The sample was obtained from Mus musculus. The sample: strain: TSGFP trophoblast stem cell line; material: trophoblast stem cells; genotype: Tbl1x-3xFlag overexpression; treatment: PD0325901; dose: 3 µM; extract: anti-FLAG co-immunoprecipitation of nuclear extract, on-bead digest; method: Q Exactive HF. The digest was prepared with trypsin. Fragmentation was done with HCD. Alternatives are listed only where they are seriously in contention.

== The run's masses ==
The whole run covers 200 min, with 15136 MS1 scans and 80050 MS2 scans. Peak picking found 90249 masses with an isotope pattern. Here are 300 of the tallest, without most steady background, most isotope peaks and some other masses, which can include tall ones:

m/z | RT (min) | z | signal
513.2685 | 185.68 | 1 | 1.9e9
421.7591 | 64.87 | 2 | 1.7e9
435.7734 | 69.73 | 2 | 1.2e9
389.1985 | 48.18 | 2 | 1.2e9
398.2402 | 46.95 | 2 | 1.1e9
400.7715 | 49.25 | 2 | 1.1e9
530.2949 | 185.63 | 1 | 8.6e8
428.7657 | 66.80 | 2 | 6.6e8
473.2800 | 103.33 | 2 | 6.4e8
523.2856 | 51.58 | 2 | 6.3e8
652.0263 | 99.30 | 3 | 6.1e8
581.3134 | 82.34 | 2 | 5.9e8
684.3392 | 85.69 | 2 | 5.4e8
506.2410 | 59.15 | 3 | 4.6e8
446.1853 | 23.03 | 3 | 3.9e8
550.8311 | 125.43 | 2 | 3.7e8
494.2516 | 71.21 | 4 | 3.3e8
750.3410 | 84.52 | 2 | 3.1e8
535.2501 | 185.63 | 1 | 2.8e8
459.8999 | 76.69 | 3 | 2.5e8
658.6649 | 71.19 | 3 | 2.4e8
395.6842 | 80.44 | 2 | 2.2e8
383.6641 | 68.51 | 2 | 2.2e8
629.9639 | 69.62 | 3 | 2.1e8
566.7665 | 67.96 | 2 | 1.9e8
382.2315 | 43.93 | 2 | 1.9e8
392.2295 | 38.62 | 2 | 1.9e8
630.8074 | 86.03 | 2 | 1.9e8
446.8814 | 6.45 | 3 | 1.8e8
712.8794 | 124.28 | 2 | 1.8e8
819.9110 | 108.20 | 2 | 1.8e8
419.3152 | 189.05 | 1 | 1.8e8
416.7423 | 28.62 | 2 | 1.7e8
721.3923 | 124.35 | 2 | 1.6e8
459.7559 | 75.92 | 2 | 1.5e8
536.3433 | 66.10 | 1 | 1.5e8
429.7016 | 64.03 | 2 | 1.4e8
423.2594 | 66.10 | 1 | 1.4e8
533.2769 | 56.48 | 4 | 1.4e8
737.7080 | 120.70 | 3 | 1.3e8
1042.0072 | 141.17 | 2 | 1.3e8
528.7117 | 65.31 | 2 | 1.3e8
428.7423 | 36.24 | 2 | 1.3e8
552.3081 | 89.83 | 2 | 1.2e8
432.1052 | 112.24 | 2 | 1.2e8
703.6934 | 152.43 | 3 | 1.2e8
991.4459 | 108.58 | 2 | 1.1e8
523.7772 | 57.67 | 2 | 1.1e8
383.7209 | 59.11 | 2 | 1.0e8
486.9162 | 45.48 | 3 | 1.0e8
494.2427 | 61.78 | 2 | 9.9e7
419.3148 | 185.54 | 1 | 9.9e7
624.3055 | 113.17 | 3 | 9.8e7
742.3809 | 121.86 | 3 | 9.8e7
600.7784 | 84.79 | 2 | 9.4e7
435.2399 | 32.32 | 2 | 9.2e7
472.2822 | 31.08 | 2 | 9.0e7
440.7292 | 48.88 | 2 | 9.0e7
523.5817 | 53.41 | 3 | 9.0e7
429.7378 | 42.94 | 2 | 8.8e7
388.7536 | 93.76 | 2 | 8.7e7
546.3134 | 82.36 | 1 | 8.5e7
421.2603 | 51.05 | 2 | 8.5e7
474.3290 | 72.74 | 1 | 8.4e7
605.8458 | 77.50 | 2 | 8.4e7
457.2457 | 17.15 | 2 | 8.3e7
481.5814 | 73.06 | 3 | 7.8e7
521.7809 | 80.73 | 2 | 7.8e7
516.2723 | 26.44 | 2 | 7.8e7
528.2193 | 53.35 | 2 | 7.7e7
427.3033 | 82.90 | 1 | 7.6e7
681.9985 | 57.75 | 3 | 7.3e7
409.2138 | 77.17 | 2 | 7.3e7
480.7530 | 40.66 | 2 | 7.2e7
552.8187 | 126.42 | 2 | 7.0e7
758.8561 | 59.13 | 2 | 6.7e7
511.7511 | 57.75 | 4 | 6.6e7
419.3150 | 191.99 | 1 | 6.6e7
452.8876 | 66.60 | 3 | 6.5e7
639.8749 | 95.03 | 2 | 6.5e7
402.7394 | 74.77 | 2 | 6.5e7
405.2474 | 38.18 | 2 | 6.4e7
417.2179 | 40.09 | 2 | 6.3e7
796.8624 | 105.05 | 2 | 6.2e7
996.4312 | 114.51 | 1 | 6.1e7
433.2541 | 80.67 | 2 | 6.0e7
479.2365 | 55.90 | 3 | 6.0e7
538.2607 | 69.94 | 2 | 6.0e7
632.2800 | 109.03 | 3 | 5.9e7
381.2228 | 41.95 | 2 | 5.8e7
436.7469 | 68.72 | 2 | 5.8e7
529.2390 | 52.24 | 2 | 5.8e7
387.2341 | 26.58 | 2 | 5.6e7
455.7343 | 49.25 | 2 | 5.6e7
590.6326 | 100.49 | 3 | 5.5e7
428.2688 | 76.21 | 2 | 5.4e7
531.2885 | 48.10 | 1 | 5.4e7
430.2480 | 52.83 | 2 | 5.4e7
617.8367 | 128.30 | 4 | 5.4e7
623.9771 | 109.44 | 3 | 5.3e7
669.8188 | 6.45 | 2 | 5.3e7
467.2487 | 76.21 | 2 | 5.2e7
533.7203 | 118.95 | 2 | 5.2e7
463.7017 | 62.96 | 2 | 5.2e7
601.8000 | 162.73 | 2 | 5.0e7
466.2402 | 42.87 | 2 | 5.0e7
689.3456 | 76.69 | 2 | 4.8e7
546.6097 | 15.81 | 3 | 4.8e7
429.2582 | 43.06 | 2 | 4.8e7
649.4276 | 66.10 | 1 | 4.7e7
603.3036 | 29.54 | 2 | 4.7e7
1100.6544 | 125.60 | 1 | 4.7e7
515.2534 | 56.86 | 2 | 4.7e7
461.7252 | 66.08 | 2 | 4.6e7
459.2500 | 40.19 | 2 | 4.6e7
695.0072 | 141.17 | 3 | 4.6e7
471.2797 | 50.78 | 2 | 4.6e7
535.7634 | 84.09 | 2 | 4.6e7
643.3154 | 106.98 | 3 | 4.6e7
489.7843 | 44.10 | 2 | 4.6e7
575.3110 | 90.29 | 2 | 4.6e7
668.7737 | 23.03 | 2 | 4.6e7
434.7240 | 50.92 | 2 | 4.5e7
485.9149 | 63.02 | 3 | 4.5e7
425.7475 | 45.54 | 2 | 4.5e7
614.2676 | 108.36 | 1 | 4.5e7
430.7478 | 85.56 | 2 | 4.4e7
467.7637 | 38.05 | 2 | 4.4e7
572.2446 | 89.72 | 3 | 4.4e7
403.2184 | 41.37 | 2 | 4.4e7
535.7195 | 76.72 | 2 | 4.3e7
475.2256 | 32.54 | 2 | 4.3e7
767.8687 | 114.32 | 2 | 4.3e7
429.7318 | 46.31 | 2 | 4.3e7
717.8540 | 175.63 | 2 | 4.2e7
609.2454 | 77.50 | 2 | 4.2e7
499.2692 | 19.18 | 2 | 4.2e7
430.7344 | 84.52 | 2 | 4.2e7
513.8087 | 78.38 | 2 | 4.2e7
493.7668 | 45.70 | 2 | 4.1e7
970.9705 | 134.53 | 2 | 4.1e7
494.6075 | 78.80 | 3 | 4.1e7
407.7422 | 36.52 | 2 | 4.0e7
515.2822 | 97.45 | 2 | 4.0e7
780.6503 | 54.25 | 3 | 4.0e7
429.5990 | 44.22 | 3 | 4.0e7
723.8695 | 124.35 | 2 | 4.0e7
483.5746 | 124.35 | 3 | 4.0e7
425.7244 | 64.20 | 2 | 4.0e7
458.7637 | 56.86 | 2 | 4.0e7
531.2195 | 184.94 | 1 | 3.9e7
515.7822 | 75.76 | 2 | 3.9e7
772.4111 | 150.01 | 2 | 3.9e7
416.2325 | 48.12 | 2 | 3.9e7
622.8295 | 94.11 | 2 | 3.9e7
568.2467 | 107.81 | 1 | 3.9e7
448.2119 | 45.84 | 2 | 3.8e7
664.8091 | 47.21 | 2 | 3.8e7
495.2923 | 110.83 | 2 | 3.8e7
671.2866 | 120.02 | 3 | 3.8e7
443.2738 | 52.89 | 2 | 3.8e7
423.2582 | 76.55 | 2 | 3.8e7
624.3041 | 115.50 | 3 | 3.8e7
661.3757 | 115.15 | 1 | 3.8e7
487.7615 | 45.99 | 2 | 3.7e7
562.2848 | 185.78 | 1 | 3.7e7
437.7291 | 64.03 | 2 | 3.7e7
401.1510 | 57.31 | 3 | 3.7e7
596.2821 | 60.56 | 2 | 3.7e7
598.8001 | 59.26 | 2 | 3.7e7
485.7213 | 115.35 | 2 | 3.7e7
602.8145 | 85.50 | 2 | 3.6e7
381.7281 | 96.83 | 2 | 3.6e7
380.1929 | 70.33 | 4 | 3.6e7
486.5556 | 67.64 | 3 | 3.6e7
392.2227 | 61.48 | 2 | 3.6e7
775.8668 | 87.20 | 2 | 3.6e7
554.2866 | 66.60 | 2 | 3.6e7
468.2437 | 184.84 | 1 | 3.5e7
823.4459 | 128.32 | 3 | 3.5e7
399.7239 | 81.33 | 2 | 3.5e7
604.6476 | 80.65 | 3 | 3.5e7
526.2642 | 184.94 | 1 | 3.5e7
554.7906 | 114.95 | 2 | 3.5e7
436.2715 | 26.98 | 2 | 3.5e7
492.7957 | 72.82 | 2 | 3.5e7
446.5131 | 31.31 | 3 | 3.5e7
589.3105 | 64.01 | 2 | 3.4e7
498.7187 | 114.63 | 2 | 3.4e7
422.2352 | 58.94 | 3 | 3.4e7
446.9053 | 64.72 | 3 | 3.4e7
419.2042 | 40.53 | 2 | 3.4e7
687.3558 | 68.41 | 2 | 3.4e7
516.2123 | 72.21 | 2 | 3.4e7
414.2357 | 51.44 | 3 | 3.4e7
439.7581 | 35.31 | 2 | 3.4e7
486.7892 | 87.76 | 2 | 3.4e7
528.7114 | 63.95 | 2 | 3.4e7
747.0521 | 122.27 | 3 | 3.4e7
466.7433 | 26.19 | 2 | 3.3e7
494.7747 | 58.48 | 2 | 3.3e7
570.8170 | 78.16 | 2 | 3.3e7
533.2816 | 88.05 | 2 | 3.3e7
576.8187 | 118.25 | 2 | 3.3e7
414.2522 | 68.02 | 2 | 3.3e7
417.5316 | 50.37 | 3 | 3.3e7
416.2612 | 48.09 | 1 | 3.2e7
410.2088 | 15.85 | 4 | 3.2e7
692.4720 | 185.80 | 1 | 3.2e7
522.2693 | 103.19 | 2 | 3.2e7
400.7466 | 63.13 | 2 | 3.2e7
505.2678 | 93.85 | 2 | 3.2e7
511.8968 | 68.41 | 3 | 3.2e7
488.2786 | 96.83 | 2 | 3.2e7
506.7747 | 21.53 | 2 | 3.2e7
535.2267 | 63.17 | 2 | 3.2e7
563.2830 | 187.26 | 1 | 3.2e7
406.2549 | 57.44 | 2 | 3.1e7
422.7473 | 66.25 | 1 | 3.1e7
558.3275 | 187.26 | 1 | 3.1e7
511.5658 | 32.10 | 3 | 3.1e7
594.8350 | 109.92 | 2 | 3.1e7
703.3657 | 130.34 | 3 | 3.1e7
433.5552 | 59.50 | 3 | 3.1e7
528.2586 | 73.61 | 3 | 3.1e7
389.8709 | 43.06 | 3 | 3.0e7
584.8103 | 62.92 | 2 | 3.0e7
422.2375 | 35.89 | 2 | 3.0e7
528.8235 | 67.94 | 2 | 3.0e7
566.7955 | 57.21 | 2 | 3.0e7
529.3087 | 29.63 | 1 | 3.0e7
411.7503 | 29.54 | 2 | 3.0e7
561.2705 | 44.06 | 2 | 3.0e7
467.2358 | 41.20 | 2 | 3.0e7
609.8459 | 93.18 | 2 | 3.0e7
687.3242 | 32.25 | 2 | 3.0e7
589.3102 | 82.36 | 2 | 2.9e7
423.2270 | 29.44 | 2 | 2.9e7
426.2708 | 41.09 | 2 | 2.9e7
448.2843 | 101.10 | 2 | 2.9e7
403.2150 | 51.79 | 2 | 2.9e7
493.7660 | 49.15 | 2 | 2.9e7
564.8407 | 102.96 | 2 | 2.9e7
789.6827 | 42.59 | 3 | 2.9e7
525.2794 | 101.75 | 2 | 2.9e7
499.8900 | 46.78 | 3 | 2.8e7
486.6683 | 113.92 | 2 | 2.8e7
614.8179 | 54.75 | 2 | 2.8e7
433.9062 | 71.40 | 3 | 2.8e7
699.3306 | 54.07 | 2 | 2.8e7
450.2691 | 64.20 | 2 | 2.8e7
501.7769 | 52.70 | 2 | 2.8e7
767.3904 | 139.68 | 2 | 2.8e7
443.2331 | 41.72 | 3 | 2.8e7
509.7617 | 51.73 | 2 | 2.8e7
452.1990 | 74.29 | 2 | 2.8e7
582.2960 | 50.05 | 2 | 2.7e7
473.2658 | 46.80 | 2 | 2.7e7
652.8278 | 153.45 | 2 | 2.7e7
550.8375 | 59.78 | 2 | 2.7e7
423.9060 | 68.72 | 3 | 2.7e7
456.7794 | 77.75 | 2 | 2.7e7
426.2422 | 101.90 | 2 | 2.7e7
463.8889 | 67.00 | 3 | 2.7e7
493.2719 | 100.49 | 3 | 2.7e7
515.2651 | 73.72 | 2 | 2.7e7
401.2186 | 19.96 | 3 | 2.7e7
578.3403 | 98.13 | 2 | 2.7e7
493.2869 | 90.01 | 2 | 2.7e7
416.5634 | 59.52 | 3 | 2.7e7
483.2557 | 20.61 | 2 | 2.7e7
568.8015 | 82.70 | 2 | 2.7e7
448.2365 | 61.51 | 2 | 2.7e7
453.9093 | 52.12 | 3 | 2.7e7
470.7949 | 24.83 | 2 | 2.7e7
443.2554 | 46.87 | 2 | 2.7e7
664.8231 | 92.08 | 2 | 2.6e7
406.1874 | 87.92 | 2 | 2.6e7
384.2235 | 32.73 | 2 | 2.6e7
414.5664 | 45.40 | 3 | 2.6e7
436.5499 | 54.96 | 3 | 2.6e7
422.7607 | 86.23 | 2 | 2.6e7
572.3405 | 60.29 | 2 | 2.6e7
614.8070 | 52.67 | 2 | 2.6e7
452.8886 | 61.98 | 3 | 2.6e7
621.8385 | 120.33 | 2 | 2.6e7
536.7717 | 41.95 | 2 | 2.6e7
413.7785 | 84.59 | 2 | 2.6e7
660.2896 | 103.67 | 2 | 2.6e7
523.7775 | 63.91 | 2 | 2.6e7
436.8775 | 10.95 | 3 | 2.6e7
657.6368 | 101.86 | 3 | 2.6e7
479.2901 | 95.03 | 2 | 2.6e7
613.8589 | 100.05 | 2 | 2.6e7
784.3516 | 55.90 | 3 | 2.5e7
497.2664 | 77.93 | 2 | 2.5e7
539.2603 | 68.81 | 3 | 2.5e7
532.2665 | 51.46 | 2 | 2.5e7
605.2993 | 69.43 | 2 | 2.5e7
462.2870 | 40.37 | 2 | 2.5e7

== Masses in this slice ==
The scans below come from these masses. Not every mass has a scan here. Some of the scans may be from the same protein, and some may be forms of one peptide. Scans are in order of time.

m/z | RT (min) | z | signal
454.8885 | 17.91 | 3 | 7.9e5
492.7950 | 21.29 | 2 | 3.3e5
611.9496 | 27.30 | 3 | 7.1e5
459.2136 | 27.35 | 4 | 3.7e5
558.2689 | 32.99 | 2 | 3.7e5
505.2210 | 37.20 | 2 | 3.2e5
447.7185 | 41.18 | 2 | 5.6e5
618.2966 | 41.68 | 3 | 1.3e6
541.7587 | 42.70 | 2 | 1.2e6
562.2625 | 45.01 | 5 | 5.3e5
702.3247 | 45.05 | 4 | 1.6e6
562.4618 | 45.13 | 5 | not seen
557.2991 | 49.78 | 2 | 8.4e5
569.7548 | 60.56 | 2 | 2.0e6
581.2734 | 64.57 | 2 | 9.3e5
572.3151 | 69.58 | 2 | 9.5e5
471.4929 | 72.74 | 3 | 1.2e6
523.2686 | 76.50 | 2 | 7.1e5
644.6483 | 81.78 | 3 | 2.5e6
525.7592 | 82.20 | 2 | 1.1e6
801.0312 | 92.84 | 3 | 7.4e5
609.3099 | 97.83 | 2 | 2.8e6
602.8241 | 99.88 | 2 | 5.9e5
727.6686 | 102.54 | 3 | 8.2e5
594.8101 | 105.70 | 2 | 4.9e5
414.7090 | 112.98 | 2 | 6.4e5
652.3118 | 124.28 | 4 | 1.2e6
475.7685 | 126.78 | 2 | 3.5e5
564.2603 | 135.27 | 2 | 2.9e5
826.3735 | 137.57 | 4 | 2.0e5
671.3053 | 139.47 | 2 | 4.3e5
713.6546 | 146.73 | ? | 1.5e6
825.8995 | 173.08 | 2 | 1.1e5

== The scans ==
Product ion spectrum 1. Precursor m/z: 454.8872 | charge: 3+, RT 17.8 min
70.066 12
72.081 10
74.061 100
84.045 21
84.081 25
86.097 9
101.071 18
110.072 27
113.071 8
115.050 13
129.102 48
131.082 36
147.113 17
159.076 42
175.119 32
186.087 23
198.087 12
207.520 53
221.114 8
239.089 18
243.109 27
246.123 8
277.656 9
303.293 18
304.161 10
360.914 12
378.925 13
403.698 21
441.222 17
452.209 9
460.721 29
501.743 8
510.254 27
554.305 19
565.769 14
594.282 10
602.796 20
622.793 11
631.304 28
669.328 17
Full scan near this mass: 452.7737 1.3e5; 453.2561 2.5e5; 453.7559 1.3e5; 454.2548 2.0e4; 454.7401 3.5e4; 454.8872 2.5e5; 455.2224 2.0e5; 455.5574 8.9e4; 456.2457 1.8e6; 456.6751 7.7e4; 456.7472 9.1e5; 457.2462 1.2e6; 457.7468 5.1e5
Ions assigned: imm V 72.081, a1 74.061, imm E-H2O 84.045, imm L/I 86.097, imm Q 101.071, imm H 110.072, internal GG 115.050, a2 131.082, b2 159.076, y1 175.119, internal GQ 186.087, b3-H2O 198.087, y3++ 221.114, internal GGQ 243.109, y4++ 277.656, y2 304.161, y6++ 403.698, y3 441.222, y7-NH3++ 452.209, y7++ 460.721, y8-NH3++ 501.743, y8++ 510.254, y4 554.305, y9-NH3++ 565.769, y10-NH3++ 594.282, y10++ 602.796, y11-NH3++ 622.793, y11++ 631.304, y5 669.328
Call: TGGQVNHDLHER [0.99]
Source protein: Midasin (Mdn1, A2ANY6)

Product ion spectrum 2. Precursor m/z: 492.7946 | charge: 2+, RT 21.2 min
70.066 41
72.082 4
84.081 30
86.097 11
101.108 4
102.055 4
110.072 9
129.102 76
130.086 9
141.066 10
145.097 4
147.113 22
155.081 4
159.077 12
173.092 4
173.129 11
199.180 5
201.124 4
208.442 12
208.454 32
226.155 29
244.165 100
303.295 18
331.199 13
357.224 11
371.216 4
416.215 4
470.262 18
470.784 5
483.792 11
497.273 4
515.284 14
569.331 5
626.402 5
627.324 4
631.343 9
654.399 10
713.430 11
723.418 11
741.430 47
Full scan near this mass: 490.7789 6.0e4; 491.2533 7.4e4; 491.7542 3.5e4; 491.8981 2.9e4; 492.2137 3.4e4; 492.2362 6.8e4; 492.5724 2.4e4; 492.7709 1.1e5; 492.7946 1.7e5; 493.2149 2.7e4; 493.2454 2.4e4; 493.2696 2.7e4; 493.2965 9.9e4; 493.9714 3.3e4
Ions assigned: imm P 70.066, imm V 72.082, imm K-NH3 84.081, imm K 101.108, y1-H2O 129.102, y1-NH3 130.086, y1 147.113, a2 173.129, b2 201.124, y2-H2O 226.155, y2 244.165, y3 331.199, b3 357.224, b7++ 371.216, p-H2O++ 483.792, a6 626.402, b6 654.399, a7 713.430, b7-H2O 723.418, b7 741.430
Call: TVRPTVSPK [0.99]
Source protein: Fidgetin-like protein 1 (Fignl1, Q8BPY9)

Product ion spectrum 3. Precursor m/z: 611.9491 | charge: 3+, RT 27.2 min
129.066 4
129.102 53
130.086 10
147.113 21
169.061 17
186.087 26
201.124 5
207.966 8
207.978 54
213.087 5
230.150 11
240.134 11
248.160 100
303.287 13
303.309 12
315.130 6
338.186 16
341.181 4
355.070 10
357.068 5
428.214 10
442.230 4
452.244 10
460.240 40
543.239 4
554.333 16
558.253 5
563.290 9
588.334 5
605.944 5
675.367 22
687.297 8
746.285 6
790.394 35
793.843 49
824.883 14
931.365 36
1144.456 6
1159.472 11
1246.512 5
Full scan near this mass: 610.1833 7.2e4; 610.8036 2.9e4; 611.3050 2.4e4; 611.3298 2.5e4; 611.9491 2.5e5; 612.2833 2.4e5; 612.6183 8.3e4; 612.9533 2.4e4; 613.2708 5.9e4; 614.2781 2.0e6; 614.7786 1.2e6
Ions assigned: y1-H2O 129.102, y1-NH3 130.086, y1 147.113, b2-NH3 169.061, b2 186.087, internal PD 213.087, y2-H2O 230.150, y2 248.160, b3 315.130, y6++ 338.186, internal KPD 341.181, internal DSKP 428.214, y4-H2O 442.230, y8++ 452.244, y4 460.240, b5 558.253, y5 588.334, p-H2O+++ 605.944, y6 675.367, b6 687.297, y7 790.394, b14++ 793.843, y14++ 824.883, b8 931.365, b10 1159.472, b11 1246.512
Call: GQEKDEEDLDSKPDTK [0.99]
Source protein: Midasin (Mdn1, A2ANY6)

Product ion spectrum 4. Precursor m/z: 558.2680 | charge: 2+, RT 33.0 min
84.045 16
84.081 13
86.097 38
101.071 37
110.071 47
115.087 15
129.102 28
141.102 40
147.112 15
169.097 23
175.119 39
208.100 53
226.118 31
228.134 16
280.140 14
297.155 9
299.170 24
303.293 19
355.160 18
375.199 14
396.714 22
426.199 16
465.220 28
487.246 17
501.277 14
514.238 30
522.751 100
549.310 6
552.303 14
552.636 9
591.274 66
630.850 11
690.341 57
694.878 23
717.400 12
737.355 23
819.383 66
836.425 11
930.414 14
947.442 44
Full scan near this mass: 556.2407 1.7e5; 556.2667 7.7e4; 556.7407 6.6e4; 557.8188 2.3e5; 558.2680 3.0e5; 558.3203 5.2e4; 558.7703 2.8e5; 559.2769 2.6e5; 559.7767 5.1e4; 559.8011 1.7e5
Ions assigned: imm E-H2O 84.045, imm Q 101.071, a2 141.102, b2 169.097, y1 175.119, internal PQ 226.118, b3 297.155, internal PQE 355.160, y3 375.199, b4 426.199, y8-H2O++ 465.220, y9-NH3++ 514.238, y9++ 522.751, y5 591.274, y6 690.341, y7 819.383, y8-NH3 930.414, y8 947.442
Call: APQEVSEAER [0.99]
Source protein: Midasin (Mdn1, A2ANY6)

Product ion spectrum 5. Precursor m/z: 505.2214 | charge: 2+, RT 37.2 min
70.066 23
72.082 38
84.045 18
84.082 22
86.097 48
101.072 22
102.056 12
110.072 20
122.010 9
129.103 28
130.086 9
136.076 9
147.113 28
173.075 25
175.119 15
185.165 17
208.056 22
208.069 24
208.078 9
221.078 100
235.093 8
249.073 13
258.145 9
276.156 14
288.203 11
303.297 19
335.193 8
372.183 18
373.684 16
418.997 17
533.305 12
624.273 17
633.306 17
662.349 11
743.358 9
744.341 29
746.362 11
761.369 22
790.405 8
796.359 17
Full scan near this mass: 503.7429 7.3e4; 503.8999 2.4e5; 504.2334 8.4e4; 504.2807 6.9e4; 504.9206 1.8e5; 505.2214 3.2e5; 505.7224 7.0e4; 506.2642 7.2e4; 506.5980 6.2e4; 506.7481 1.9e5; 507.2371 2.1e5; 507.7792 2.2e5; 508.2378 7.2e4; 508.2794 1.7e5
Ions assigned: imm V 72.082, imm E-H2O 84.045, imm K-NH3 84.082, imm Q 101.072, imm E 102.056, a1 122.010, y1-H2O 129.103, y1-NH3 130.086, y1 147.113, a2 221.078, b2 249.073, y2-H2O 258.145, y2 276.156, y6-H2O++ 372.183, y5 633.306, y6-H2O 743.358, y6-NH3 744.341, y6 761.369
Call: C[Methylthio]VQEVEEK [0.98]
Source protein: Programmed cell death protein 7 (Pdcd7, Q9WTY1)

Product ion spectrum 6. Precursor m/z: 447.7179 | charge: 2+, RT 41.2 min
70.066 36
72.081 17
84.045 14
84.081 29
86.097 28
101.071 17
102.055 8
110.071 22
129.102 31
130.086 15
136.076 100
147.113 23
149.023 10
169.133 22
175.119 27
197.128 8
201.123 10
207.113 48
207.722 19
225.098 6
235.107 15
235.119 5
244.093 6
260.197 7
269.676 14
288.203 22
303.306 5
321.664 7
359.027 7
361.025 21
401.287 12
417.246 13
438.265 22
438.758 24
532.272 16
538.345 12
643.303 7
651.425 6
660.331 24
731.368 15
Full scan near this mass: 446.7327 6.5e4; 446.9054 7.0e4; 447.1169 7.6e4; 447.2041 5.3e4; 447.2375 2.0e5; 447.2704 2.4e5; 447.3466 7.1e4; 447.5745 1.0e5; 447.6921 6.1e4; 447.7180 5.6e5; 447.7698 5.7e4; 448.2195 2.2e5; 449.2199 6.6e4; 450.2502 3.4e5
Ions assigned: imm E-H2O 84.045, imm L/I 86.097, imm Q 101.071, imm E 102.055, imm Y 136.076, y1 175.119, a2 207.113, b2 235.107, internal QD 244.093, y2 288.203, y5-H2O++ 321.664, y3 417.246, y4 532.272, y5-NH3 643.303, y5 660.331, y6 731.368
Call: YAQDELR [0.99]
Source protein: Midasin (Mdn1, A2ANY6)

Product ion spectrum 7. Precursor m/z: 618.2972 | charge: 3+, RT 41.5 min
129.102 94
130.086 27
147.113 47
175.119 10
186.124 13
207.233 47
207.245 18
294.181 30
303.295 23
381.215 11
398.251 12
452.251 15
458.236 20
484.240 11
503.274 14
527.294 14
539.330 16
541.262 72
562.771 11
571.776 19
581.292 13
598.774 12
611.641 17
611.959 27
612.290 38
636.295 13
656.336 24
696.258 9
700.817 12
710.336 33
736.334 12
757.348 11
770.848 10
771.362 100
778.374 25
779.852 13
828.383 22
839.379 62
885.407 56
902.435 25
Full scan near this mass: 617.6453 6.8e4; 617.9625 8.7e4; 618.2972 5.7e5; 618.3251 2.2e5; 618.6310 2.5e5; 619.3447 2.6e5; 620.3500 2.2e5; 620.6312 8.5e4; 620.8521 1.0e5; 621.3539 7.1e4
Ions assigned: y1-H2O 129.102, y1-NH3 130.086, y1 147.113, internal GK 186.124, y2 294.181, y3 381.215, b3 398.251, y4 452.251, y8++ 484.240, b4 527.294, y10++ 541.262, b10-H2O++ 562.771, b10++ 571.776, y5 581.292, y11++ 598.774, p-H2O+++ 611.959, p-NH3+++ 612.290, b11++ 636.295, b5 656.336, b12++ 700.817, y6 710.336, b13++ 736.334, b14-H2O++ 770.848, b6 771.362, b14++ 779.852, b7 828.383, y7 839.379, b8 885.407
Call: RLQEEDGGKEEEASFK with an M+1 precursor [0.99]
Source protein: Midasin (Mdn1, A2ANY6)

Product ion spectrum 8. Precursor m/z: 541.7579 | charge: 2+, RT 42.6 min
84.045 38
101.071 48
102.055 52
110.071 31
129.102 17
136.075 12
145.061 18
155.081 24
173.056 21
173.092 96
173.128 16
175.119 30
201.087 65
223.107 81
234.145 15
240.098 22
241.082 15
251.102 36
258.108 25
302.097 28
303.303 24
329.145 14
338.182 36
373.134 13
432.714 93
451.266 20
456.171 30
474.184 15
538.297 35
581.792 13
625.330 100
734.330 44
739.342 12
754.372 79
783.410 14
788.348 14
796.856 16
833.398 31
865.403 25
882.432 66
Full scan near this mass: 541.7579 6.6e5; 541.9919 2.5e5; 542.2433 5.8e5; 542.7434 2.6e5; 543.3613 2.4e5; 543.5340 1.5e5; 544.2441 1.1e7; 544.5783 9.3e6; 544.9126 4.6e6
Ions assigned: imm E-H2O 84.045, imm Q 101.071, imm E 102.055, imm Y 136.075, a2 173.092, y1 175.119, b2 201.087, internal EQ-H2O 240.098, internal EQ 258.108, b3 329.145, y2 338.182, y7-H2O++ 432.714, y3 451.266, internal EQES 474.184, y4 538.297, y5 625.330, y6 754.372, y7-NH3 865.403, y7 882.432
Call: AEQESSLYR [0.99]
Source protein: Midasin (Mdn1, A2ANY6)

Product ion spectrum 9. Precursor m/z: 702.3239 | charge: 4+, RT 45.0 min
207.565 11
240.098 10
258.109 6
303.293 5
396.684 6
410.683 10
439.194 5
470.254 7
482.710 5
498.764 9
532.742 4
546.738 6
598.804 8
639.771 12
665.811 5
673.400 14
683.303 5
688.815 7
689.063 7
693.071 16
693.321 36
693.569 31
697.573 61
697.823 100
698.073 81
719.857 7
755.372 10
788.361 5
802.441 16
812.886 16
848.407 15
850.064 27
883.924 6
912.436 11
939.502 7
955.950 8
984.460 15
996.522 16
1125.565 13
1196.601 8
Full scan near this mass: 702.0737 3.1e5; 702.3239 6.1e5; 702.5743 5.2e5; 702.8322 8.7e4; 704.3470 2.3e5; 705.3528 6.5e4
Ions assigned: b2-H2O 240.098, b2 258.109, b7-H2O++ 410.683, b8-H2O++ 439.194, y8++ 470.254, b9-H2O++ 482.710, y9++ 498.764, b11-H2O++ 546.738, y11++ 598.804, b13-H2O++ 639.771, y6 673.400, b6-H2O 683.303, p-H2O++++ 697.573, p-NH3++++ 697.823, p-NH3++++ iso1 698.073, y13++ 719.857, y14++ 755.372, y23+++ 788.361, y7 802.441, y15++ 812.886, y16++ 848.407, y25+++ 850.064, y17++ 883.924, y18++ 912.436, y8 939.502, y19++ 955.950, y20++ 984.460, y9 996.522, y10 1125.565, y11 1196.601
Call: EQGKEEHGSGAADANQAEGHESNLIAR with an M+1 precursor [0.99]
Source protein: Midasin (Mdn1, A2ANY6)

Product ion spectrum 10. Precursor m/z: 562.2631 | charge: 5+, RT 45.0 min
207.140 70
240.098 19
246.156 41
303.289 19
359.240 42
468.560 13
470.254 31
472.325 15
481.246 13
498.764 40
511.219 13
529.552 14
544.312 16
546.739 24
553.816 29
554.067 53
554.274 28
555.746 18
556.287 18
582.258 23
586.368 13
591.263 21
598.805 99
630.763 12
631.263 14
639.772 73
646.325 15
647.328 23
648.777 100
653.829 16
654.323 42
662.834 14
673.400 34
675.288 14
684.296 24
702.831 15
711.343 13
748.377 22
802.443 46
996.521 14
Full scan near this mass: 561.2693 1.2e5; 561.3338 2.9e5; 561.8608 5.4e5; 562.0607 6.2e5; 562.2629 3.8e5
Ions assigned: b2-H2O 240.098, y2 246.156, y3 359.240, y8++ 470.254, y4 472.325, y9++ 498.764, b10-H2O++ 511.219, b11-H2O++ 546.739, b11++ 555.746, b12-H2O++ 582.258, y5 586.368, b12++ 591.263, y11++ 598.805, b13-H2O++ 639.772, b13++ 648.777, y12-H2O++ 653.829, y12-NH3++ 654.323, y12++ 662.834, y6 673.400, b14-H2O++ 675.288, b14++ 684.296, y13-NH3++ 711.343, y7 802.443, y9 996.521
Call: EQGKEEHGSGAADANQAEGHESNLIAR with an M+2 precursor [0.95]
Source protein: Midasin (Mdn1, A2ANY6)

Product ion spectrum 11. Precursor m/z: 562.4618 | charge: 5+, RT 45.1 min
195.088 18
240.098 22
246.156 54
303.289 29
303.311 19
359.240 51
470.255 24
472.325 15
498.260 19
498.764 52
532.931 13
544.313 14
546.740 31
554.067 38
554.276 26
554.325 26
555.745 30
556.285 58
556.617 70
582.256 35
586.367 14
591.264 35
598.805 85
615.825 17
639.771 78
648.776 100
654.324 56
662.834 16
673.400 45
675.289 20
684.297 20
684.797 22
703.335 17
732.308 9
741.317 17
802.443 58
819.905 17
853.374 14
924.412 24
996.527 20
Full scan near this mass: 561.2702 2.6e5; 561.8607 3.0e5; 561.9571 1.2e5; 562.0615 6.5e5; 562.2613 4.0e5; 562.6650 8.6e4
Ions assigned: internal HG 195.088, b2-H2O 240.098, y2 246.156, y3 359.240, y8++ 470.255, y4 472.325, y9++ 498.764, b11-H2O++ 546.740, y10-H2O++ 554.276, b11++ 555.745, b12-H2O++ 582.256, y5 586.367, b12++ 591.264, y11++ 598.805, b13-H2O++ 639.771, b13++ 648.776, y12-NH3++ 654.324, y12++ 662.834, y6 673.400, b14-H2O++ 675.289, b14++ 684.297, b14++ iso1 684.797, b15-H2O++ 732.308, b15++ 741.317, y7 802.443, y9 996.527
Call: EQGKEEHGSGAADANQAEGHESNLIAR with an M+3 precursor [0.95]
Source protein: Midasin (Mdn1, A2ANY6)

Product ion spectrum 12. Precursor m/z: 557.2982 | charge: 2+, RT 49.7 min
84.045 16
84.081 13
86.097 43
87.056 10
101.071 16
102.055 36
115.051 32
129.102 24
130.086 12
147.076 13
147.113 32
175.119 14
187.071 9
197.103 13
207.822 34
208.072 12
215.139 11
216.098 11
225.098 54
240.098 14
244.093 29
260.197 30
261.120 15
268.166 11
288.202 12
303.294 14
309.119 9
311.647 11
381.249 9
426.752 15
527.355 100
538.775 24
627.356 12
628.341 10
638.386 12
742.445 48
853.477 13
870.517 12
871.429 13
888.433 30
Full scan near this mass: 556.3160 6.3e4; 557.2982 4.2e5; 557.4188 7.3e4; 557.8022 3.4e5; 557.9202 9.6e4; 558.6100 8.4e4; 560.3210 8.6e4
Ions assigned: imm E-H2O 84.045, imm K-NH3 84.081, imm L/I 86.097, a2 87.056, imm Q 101.071, imm E 102.055, b2 115.051, y1-H2O 129.102, y1-NH3 130.086, y1 147.113, internal GE 187.071, a3 216.098, b3 244.093, y2 260.197, internal PGL 268.166, internal PGLL 381.249, y8-H2O++ 426.752, y5 527.355, y6-NH3 638.386, y7 742.445, y8-NH3 853.477
Call: GGEQSQPGLLK [0.99]
Source protein: Midasin (Mdn1, A2ANY6)

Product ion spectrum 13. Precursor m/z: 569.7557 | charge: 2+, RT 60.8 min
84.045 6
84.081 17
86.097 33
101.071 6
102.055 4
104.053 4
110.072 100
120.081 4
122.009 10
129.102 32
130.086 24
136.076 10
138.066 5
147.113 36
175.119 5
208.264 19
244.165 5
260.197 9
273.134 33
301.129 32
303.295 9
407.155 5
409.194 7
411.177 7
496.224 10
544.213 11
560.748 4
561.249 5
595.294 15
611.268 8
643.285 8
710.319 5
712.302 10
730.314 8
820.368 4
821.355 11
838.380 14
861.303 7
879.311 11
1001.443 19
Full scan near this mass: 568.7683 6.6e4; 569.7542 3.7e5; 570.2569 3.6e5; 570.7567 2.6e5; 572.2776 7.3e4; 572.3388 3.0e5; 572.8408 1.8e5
Ions assigned: imm Q-NH3 84.045, imm K-NH3 84.081, imm L/I 86.097, imm Q 101.071, imm H 110.072, y1-H2O 129.102, y1-NH3 130.086, imm Y 136.076, y1 147.113, y2 260.197, a2 273.134, b2 301.129, internal YQD 407.155, y3 409.194, b3-H2O 411.177, y4 496.224, b4 544.213, p-H2O++ 560.748, p-H2O++ iso1 561.249, y5 595.294, b5 643.285, y6 710.319, b6-H2O 712.302, b6 730.314, y7-H2O 820.368, y7-NH3 821.355, y7 838.380, b7-H2O 861.303, b7 879.311, y8 1001.443
Call: HYQDVSC[Methylthio]LK [0.99]
Source protein: WD repeat-containing protein 18 (Wdr18, Q4VBE8)

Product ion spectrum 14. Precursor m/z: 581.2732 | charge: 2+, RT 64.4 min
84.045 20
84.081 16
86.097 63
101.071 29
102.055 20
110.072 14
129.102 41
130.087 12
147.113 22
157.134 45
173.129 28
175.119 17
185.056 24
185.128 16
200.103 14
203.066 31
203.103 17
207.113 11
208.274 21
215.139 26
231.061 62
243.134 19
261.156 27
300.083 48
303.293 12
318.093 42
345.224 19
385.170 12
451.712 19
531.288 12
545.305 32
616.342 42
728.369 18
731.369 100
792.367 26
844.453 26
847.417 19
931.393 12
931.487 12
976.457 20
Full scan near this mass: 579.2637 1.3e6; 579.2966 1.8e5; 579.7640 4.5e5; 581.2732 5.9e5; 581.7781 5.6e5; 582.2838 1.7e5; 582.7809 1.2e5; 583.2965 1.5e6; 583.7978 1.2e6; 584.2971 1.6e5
Ions assigned: imm K-NH3 84.081, imm L/I 86.097, y1-H2O 129.102, y1-NH3 130.087, y1 147.113, a2 203.066, b2 231.061, y2 261.156, b3-H2O 300.083, b3 318.093, y5 545.305, y6 616.342, y7 731.369, y8 844.453, y9 931.487
Call: DDSLDAGNLNK [0.99]
Source protein: Midasin (Mdn1, A2ANY6)

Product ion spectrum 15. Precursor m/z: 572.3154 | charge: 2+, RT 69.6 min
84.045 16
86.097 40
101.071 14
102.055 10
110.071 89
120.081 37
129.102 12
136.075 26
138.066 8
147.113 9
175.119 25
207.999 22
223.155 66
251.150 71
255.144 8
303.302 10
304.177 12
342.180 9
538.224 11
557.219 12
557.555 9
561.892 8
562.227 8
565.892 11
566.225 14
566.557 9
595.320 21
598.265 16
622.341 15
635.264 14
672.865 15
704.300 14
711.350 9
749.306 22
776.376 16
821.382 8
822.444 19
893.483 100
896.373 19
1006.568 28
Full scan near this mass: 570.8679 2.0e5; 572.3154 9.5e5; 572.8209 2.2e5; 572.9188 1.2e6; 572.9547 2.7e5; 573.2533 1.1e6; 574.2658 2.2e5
Ions assigned: imm L/I 86.097, imm H 110.071, imm Y 136.075, y1 175.119, a2 223.155, b2 251.150, b3-H2O 304.177, y5 595.320, y7 822.444, y8 893.483, y9 1006.568
Call: HLANIGLSYR [0.99]
Source protein: Midasin (Mdn1, A2ANY6)
Apparently also in the isolation window: DHSPTPSVFNSDEER (3+), giving b5 538.224, y5 635.264, y6 749.306, b8 821.382, y7 896.373

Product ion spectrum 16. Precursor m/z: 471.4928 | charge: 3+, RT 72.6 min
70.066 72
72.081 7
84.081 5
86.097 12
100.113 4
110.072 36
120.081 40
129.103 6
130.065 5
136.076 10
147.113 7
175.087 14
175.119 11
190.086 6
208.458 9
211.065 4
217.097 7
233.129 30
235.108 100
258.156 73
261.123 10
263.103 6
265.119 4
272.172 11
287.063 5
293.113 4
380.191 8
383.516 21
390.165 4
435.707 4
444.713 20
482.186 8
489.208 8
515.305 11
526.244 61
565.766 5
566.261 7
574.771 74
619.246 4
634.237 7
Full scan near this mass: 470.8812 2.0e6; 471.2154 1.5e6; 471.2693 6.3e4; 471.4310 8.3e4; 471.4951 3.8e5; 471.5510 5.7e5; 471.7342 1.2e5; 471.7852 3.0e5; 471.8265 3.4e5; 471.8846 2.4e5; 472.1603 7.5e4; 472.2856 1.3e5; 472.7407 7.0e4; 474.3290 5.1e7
Ions assigned: imm P 70.066, imm H 110.072, imm F 120.081, y1 175.119, b2 287.063, y4 482.186, y9++ 489.208, y5 619.246
Call: HC[Methylthio]C[Methylthio]PGGFHC[Methylthio]SAR [0.90]
Source protein: Progranulin (Grn, P28798)

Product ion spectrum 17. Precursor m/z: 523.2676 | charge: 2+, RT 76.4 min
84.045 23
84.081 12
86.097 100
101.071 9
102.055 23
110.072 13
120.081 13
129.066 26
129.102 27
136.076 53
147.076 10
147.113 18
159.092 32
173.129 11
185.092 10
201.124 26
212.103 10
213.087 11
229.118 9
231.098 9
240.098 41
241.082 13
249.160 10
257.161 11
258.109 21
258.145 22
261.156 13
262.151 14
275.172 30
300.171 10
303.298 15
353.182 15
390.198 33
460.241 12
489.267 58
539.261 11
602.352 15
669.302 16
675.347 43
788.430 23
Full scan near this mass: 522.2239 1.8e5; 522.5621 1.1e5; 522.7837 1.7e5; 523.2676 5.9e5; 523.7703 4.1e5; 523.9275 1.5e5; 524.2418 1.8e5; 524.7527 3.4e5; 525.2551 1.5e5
Ions assigned: imm E-H2O 84.045, imm K-NH3 84.081, imm L/I 86.097, imm Q 101.071, a1 102.055, y1-H2O 129.102, y1 147.113, imm W 159.092, b2-H2O 240.098, b2-NH3 241.082, y2-H2O 257.161, b2 258.109, y2-NH3 258.145, y2 275.172, internal LW 300.171, b3-H2O 353.182, y3 390.198, y4 489.267, b4-H2O 539.261, y5 675.347, y6 788.430
Call: EQLWVDQK [0.99]
Source protein: Fidgetin-like protein 1 (Fignl1, Q8BPY9)

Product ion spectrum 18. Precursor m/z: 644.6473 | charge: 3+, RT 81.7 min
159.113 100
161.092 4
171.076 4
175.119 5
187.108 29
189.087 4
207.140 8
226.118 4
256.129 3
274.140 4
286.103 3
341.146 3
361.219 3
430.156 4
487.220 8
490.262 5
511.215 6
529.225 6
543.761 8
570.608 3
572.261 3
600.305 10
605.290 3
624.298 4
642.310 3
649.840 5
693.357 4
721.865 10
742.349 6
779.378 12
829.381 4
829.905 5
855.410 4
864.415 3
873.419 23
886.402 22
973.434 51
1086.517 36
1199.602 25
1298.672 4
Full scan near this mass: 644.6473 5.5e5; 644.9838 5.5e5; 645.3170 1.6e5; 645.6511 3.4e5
Ions assigned: a2 159.113, internal ST-CO 161.092, internal ST-H2O 171.076, y1 175.119, b2 187.108, internal ST 189.087, b3-H2O 256.129, b3 274.140, y3 361.219, y9++ 487.220, y4 490.262, b6-H2O 529.225, y10++ 543.761, y11++ 600.305, y5 605.290, y12++ 649.840, y13++ 693.357, y14++ 721.865, y6 742.349, y15++ 779.378, y7 829.381, y16++ 829.905, y17-H2O++ 864.415, y17++ 873.419, y8 886.402, y9 973.434, y10 1086.517, y11 1199.602, y12 1298.672
Call: SVSTDGSVLLSGSHDESVR [0.99]
Source protein: WD repeat-containing protein 18 (Wdr18, Q4VBE8)

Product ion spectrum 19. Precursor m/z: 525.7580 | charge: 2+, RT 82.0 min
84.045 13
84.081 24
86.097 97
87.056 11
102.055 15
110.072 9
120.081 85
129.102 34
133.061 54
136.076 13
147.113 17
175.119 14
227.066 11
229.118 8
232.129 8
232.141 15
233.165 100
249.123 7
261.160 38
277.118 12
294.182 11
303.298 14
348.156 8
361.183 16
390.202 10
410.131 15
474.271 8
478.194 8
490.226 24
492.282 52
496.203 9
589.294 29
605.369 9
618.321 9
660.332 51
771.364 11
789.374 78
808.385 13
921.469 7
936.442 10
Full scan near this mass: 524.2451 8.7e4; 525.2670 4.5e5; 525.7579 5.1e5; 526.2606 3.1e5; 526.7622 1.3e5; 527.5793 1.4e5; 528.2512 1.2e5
Ions assigned: imm E-H2O 84.045, imm K-NH3 84.081, imm L/I 86.097, imm N 87.056, a1 102.055, imm F 120.081, y1-H2O 129.102, y1 147.113, b2-H2O 227.066, y2 294.182, y4-H2O 474.271, y4 492.282, y5 605.369, y8 921.469
Call: EDNSLPTFK [0.99]
Source protein: Fidgetin-like protein 1 (Fignl1, Q8BPY9)
Apparently also in the isolation window: LFEAVEEGR (2+), giving y1 175.119, y2 232.141, b2 261.160, y3 361.183, b3 390.202, y4 490.226, y5 589.294, y6 660.332, y7 789.374, y8 936.442

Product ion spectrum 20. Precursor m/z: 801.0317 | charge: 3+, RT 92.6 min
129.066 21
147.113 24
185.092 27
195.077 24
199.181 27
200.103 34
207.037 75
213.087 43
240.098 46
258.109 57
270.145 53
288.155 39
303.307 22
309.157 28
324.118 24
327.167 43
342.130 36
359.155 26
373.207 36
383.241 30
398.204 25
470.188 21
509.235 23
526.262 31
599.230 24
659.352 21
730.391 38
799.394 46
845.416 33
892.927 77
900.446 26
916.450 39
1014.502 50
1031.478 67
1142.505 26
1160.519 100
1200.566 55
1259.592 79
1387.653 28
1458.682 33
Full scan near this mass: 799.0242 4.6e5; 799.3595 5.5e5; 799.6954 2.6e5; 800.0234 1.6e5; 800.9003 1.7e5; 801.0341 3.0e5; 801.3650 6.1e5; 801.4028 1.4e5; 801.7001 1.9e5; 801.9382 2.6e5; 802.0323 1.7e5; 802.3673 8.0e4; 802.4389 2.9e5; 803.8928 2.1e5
Ions assigned: y1 147.113, internal QA 200.103, b2-H2O 213.087, internal EQ-H2O 240.098, internal EQ 258.109, internal PTQ-H2O 309.157, internal PTQ 327.167, b3-H2O 342.130, internal TEQ 359.155, y3 383.241, internal PTQA 398.204, b4-H2O 470.188, internal PTQAQ 526.262, b5-H2O 599.230, y5 659.352, y6 730.391, y7 845.416, y16++ 892.927, y8 916.450, y9 1031.478, b10 1142.505, y10 1160.519, y11 1259.592, y12 1387.653, y13 1458.682
Call: ETEQEPTQAQVEDADAFEHVK [0.99]
Source protein: Midasin (Mdn1, A2ANY6)
Apparently also in the isolation window: SSILWNTPNSQPEK (2+), giving b3 288.155, y3 373.207, y7 799.394, y8 900.446, y10 1200.566

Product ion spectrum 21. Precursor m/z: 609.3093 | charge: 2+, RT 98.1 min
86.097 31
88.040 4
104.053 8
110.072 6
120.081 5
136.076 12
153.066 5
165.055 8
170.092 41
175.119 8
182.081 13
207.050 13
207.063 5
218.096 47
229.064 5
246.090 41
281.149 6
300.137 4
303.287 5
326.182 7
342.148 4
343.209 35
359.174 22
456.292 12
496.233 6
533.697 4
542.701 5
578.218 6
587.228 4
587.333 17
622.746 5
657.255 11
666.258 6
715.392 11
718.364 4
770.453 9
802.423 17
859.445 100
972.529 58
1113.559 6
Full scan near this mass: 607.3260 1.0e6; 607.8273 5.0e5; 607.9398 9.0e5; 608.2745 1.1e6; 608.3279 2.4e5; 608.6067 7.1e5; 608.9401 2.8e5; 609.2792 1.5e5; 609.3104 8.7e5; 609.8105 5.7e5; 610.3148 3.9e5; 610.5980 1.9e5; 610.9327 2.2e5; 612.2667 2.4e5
Ions assigned: imm L/I 86.097, imm M 104.053, y1 175.119, a2 218.096, b2-NH3 229.064, b2 246.090, y3-NH3 326.182, b3-NH3 342.148, y3 343.209, b3 359.174, y4 456.292, y5 587.333, y6 715.392, y7 802.423, y8 859.445, y9 972.529
Call: NMLGSQMLPAR [0.99]
Source protein: WD repeat-containing protein 18 (Wdr18, Q4VBE8)

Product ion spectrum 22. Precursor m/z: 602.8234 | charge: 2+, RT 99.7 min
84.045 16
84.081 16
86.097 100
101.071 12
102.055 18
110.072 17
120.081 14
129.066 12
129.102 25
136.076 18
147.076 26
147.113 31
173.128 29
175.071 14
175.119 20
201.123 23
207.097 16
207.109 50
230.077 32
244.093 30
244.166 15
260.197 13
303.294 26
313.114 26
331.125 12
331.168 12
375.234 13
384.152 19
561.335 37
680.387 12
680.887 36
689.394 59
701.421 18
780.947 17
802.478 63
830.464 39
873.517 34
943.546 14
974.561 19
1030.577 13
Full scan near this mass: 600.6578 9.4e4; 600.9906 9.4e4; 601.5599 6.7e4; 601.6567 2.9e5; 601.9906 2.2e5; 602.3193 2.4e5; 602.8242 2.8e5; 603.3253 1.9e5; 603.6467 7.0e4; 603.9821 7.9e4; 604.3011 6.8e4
Ions assigned: imm E-H2O 84.045, imm K-NH3 84.081, imm L/I 86.097, imm Q 101.071, imm E 102.055, y1-H2O 129.102, a2 147.076, y1 147.113, b2 175.071, b3-H2O 244.093, y2 260.197, y6 701.421, y7 830.464, y8 943.546, y9 1030.577
Call: SSSLEQELALK [0.99]
Source protein: Midasin (Mdn1, A2ANY6)

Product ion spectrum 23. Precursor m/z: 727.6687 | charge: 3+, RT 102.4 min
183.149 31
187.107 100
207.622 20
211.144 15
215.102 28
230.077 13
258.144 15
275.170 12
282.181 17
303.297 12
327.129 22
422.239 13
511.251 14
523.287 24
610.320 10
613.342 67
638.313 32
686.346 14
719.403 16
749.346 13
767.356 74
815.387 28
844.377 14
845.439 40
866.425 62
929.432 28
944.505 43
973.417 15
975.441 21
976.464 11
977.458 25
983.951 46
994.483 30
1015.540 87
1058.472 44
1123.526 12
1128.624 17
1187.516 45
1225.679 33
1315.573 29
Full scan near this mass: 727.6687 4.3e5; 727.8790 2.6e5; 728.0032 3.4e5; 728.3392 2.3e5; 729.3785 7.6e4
Ions assigned: a2 187.107, b2 215.102, y2-NH3 258.144, y2 275.170, y3 422.239, y4 523.287, y5 638.313, b6 686.346, y6-H2O 749.346, y6 767.356, b7 815.387, y7 866.425, b8 929.432, y16-NH3++ 975.441, y8-H2O 976.464, y8-NH3 977.458, y16++ 983.951, y8 994.483, b9 1058.472, y9 1123.526, b10 1187.516, b11 1315.573
Call: DVSDRIENEEQVEDTFQK [0.99]
Source protein: Midasin (Mdn1, A2ANY6)

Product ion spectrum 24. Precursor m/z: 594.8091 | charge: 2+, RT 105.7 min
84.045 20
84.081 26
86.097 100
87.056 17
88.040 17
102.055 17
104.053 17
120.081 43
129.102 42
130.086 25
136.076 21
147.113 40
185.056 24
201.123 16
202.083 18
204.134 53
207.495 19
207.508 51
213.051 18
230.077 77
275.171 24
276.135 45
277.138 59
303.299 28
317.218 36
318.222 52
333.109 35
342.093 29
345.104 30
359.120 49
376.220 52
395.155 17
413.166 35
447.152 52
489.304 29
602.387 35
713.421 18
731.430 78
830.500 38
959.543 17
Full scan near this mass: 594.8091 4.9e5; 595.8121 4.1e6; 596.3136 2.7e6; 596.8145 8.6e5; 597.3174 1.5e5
Ions assigned: imm E-H2O 84.045, imm K-NH3 84.081, imm L/I 86.097, imm N 87.056, a1 88.040, imm E 102.055, y1-H2O 129.102, y1-NH3 130.086, y1 147.113, a2 202.083, y2 204.134, b2-NH3 213.051, b2 230.077, y3 275.171, b3-NH3 342.093, b3 359.120, y4 376.220, y5 489.304, y6 602.387, y7-H2O 713.421, y7 731.430, y8 830.500, y9 959.543
Call: DNEVELLTAGK [0.99]
Source protein: Midasin (Mdn1, A2ANY6)

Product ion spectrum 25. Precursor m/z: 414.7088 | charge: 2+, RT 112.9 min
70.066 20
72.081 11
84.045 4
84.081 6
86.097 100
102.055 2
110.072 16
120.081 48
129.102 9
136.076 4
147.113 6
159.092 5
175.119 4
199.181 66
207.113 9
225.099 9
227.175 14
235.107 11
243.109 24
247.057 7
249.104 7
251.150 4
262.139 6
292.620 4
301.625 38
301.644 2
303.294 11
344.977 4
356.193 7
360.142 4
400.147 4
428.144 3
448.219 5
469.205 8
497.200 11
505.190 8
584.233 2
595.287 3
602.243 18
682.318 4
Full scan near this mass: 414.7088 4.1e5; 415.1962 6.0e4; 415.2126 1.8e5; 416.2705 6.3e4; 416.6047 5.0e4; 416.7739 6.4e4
Ions assigned: imm P 70.066, imm L/I 86.097, imm H 110.072, a2 199.181, y2-H2O 225.099, b2 227.175, y2 243.109, internal PC[Methylthio] 247.057, internal LH 251.150, y5-H2O++ 292.620, y5++ 301.625, y3 356.193, internal LPC[Methylthio] 360.142, internal C[Methylthio]LH 400.147, internal PC[Methylthio]LH 497.200, y4 505.190, y5-H2O 584.233, y5 602.243
Call: LLPC[Methylthio]LHS [0.95]
Source protein: Transcription intermediary factor 1-beta (Trim28, Q62318) (or a close relative)

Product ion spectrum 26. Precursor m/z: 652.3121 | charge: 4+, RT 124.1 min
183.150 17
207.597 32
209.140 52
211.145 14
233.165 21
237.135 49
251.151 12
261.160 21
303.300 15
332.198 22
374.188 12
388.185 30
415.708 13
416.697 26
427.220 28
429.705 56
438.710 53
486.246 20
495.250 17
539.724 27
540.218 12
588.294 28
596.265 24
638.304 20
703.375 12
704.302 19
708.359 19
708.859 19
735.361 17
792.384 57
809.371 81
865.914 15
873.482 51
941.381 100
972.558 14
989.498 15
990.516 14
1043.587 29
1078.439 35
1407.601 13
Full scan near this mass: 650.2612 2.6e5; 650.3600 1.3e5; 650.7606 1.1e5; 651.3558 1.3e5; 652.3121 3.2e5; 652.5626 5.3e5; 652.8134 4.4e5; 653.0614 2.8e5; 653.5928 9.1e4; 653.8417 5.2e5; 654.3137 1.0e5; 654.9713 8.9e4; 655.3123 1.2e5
Ions assigned: internal LP-CO 183.150, a2 209.140, internal LP 211.145, b2 237.135, internal LH 251.151, b6++ 388.185, internal PITD 427.220, b7-H2O++ 429.705, b7++ 438.710, b8-H2O++ 486.246, b8++ 495.250, y10++ 539.724, y6 588.294, y11++ 596.265, b5 638.304, y13++ 704.302, b12++ 708.359, b12++ iso1 708.859, y7 735.361, y8 792.384, y15++ 809.371, y16++ 865.914, y9 941.381, b8 989.498, y10 1078.439, y13 1407.601
Call: HVWSQHTLPITDLHC[Methylthio]GFGGPMAR [0.99]
Source protein: WD repeat-containing protein 18 (Wdr18, Q4VBE8)

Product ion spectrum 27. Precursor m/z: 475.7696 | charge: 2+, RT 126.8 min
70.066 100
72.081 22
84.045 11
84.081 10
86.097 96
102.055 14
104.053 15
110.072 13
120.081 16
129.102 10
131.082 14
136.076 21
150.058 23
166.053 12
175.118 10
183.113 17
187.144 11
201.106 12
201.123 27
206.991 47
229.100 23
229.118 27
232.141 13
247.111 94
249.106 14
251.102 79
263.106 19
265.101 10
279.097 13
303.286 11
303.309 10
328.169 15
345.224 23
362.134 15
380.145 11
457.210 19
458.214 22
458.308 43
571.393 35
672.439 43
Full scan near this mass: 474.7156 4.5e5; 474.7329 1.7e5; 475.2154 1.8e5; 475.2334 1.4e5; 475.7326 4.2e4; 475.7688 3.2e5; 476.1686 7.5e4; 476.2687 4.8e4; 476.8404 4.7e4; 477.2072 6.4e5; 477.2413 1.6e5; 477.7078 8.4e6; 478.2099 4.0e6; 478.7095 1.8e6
Ions assigned: imm L/I 86.097, imm Y 136.076, y1 175.118, y2 232.141, a2 251.102, b2 279.097, y3 345.224, b3-H2O 362.134, b3 380.145, y4 458.308, y5 571.393, y6 672.439
Call: DYTLLLGR [0.99]
Source protein: Midasin (Mdn1, A2ANY6)

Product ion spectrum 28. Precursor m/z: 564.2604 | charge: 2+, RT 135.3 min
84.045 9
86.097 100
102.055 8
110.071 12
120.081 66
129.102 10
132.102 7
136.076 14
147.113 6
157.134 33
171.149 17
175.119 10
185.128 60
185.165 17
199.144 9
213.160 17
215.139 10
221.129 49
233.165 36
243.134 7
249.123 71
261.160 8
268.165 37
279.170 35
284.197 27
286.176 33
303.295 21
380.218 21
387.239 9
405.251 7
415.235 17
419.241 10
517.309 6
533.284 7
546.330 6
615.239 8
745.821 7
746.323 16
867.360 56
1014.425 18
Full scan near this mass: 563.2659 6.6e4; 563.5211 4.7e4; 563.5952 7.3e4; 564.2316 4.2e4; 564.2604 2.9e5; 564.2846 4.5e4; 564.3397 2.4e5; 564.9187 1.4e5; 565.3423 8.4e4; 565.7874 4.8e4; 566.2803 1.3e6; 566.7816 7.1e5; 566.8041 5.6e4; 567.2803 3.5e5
Ions assigned: imm Q-NH3 84.045, imm L/I 86.097, imm F 120.081, y1 175.119, a2 233.165, b2 261.160, y3 419.241, y4 533.284, y7 867.360, y8 1014.425
Call: IFGC[Methylthio]QNPFR [0.99]
Source protein: Midasin (Mdn1, A2ANY6)

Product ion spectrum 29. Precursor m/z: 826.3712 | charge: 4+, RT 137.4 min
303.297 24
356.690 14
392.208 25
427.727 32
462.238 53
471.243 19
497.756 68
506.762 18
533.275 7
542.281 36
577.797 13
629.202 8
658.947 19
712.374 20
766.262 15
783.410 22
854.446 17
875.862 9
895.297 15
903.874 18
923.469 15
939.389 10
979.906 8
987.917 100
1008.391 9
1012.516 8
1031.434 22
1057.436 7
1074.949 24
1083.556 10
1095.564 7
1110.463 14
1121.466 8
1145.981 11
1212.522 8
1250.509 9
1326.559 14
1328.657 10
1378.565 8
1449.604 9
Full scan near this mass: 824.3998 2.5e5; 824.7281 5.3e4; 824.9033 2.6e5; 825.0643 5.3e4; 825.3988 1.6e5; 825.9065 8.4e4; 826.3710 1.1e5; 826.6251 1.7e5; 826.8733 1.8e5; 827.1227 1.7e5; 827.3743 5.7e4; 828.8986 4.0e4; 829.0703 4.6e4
Ions assigned: b8++ 356.690, b9++ 392.208, b10++ 427.727, b11-H2O++ 462.238, b11++ 471.243, b12-H2O++ 497.756, b12++ 506.762, b13-H2O++ 533.275, b13++ 542.281, b14++ 577.797, y5 629.202, y19+++ 658.947, b8 712.374, y6 766.262, b9 783.410, b10 854.446, y7 895.297, y17++ 903.874, b11-H2O 923.469, y18++ 939.389, y19++ 987.917, y8 1008.391, b12 1012.516, y20++ 1031.434, y21++ 1074.949, b13 1083.556, y22++ 1110.463, y9 1121.466, y23++ 1145.981, y10 1250.509, b16 1328.657, y11 1378.565, y12 1449.604
Call: RPAASSAAAASAAASSPAGGGGEAQELLEHC[Methylthio]GVC[Methylthio]R [0.99]
Source protein: Transcription intermediary factor 1-beta (Trim28, Q62318)

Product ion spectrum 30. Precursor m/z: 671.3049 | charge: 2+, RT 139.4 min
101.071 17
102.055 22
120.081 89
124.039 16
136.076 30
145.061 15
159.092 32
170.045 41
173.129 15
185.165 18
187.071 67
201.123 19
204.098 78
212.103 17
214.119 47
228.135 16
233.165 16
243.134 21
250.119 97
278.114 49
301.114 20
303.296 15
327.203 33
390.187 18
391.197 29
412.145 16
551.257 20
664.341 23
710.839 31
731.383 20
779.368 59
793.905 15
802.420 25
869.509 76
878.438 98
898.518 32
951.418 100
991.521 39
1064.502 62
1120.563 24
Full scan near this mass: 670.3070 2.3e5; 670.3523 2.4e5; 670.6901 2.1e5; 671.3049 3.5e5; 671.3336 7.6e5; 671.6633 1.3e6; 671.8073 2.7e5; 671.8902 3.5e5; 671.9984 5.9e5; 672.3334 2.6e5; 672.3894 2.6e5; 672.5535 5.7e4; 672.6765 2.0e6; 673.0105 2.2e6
Ions assigned: imm Q 101.071, imm E 102.055, imm Y 136.076, imm W 159.092, a2 250.119, b2 278.114, b3 391.197, y5 731.383, y6 802.420, y7 951.418, y8 1064.502
Call: NYIC[Methylthio]AWELQR [0.90]
Source protein: WD repeat-containing protein 18 (Wdr18, Q4VBE8)

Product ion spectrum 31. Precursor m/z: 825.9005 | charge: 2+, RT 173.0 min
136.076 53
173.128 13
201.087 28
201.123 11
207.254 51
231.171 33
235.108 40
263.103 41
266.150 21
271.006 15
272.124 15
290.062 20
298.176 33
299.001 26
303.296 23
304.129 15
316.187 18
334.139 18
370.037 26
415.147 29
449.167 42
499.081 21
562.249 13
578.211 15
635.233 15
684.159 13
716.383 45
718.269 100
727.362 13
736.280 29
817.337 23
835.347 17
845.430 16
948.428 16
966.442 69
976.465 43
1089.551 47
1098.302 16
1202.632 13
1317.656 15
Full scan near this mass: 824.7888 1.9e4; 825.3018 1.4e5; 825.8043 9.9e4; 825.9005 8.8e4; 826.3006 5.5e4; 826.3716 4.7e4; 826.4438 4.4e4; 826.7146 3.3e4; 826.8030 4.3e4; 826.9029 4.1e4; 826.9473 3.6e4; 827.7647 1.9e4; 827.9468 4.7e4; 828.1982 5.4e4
Ions assigned: a2 235.108, b2 263.103, b3 334.139, b4 449.167, b5 562.249, y6 716.383, y7 845.430, y8 976.465, y9 1089.551, y10 1202.632, y11 1317.656
Call: DFADILMEPTLEEK [0.99]
Source protein: Midasin (Mdn1, A2ANY6)

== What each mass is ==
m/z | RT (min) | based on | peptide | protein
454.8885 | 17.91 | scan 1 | TGGQVNHDLHER | Mdn1
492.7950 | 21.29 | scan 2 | TVRPTVSPK | Fignl1
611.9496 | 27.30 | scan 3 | GQEKDEEDLDSKPDTK | Mdn1
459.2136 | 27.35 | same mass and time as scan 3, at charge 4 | GQEKDEEDLDSKPDTK | Mdn1
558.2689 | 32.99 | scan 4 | APQEVSEAER | Mdn1
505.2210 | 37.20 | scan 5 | C[Methylthio]VQEVEEK | Pdcd7
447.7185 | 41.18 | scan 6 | YAQDELR | Mdn1
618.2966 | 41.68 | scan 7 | RLQEEDGGKEEEASFK with an M+1 precursor | Mdn1
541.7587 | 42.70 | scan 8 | AEQESSLYR | Mdn1
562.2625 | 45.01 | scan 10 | EQGKEEHGSGAADANQAEGHESNLIAR with an M+2 precursor | Mdn1
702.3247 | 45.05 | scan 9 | EQGKEEHGSGAADANQAEGHESNLIAR with an M+1 precursor | Mdn1
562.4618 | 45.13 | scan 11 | EQGKEEHGSGAADANQAEGHESNLIAR with an M+3 precursor | Mdn1
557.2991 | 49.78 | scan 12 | GGEQSQPGLLK | Mdn1
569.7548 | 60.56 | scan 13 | HYQDVSC[Methylthio]LK | Wdr18
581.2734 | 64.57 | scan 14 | DDSLDAGNLNK | Mdn1
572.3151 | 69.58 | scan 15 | HLANIGLSYR | Mdn1
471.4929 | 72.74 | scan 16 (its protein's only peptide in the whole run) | HC[Methylthio]C[Methylthio]PGGFHC[Methylthio]SAR | Grn (rests on one peptide)
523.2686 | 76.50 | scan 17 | EQLWVDQK | Fignl1
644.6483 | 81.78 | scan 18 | SVSTDGSVLLSGSHDESVR | Wdr18
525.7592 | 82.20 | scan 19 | EDNSLPTFK | Fignl1
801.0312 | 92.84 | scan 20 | ETEQEPTQAQVEDADAFEHVK | Mdn1
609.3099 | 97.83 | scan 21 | NMLGSQMLPAR | Wdr18
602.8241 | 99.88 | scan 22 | SSSLEQELALK | Mdn1
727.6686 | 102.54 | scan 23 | DVSDRIENEEQVEDTFQK | Mdn1
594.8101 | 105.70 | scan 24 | DNEVELLTAGK | Mdn1
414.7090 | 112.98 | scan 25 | LLPC[Methylthio]LHS | Trim28 (or a close relative)
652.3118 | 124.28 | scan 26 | HVWSQHTLPITDLHC[Methylthio]GFGGPMAR | Wdr18
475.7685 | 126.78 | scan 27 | DYTLLLGR | Mdn1
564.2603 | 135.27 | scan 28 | IFGC[Methylthio]QNPFR | Mdn1
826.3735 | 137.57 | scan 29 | RPAASSAAAASAAASSPAGGGGEAQELLEHC[Methylthio]GVC[Methylthio]R | Trim28
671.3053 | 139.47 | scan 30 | NYIC[Methylthio]AWELQR | Wdr18
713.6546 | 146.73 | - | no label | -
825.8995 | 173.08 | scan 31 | DFADILMEPTLEEK | Mdn1

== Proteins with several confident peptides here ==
- Scans 1, 3, 4, 6, 7, 8, 9, 10, 11, 12, 14, 15, 20, 22, 23, 24, 27, 28 and 31: 17 peptides of Midasin (Mdn1, A2ANY6). These scans cover residues 56-63, 82-93, 290-300, 521-530, 776-786, 1498-1508, 1859-1867, 3245-3251, 3537-3545, 3575-3588, 4124-4133, 4528-4543, 4684-4717, 4806-4816, 5054-5080 and 5126-5146 of its 5589 residues.
- Scans 2, 17 and 19: 3 peptides of Fidgetin-like protein 1 (Fignl1, Q8BPY9). These scans cover residues 297-305, 309-316 and 659-667 of its 683 residues.
- Scans 13, 18, 21, 26 and 30: 5 peptides of WD repeat-containing protein 18 (Wdr18, Q4VBE8). These scans cover residues 60-69, 120-128, 166-188, 276-294 and 390-400 of its 431 residues.
- Scans 25 and 29: 2 peptides of Transcription intermediary factor 1-beta (Trim28, Q62318). These scans cover residues 36-70 and 81-87 of its 834 residues. 1 of the peptides could also come from a close relative.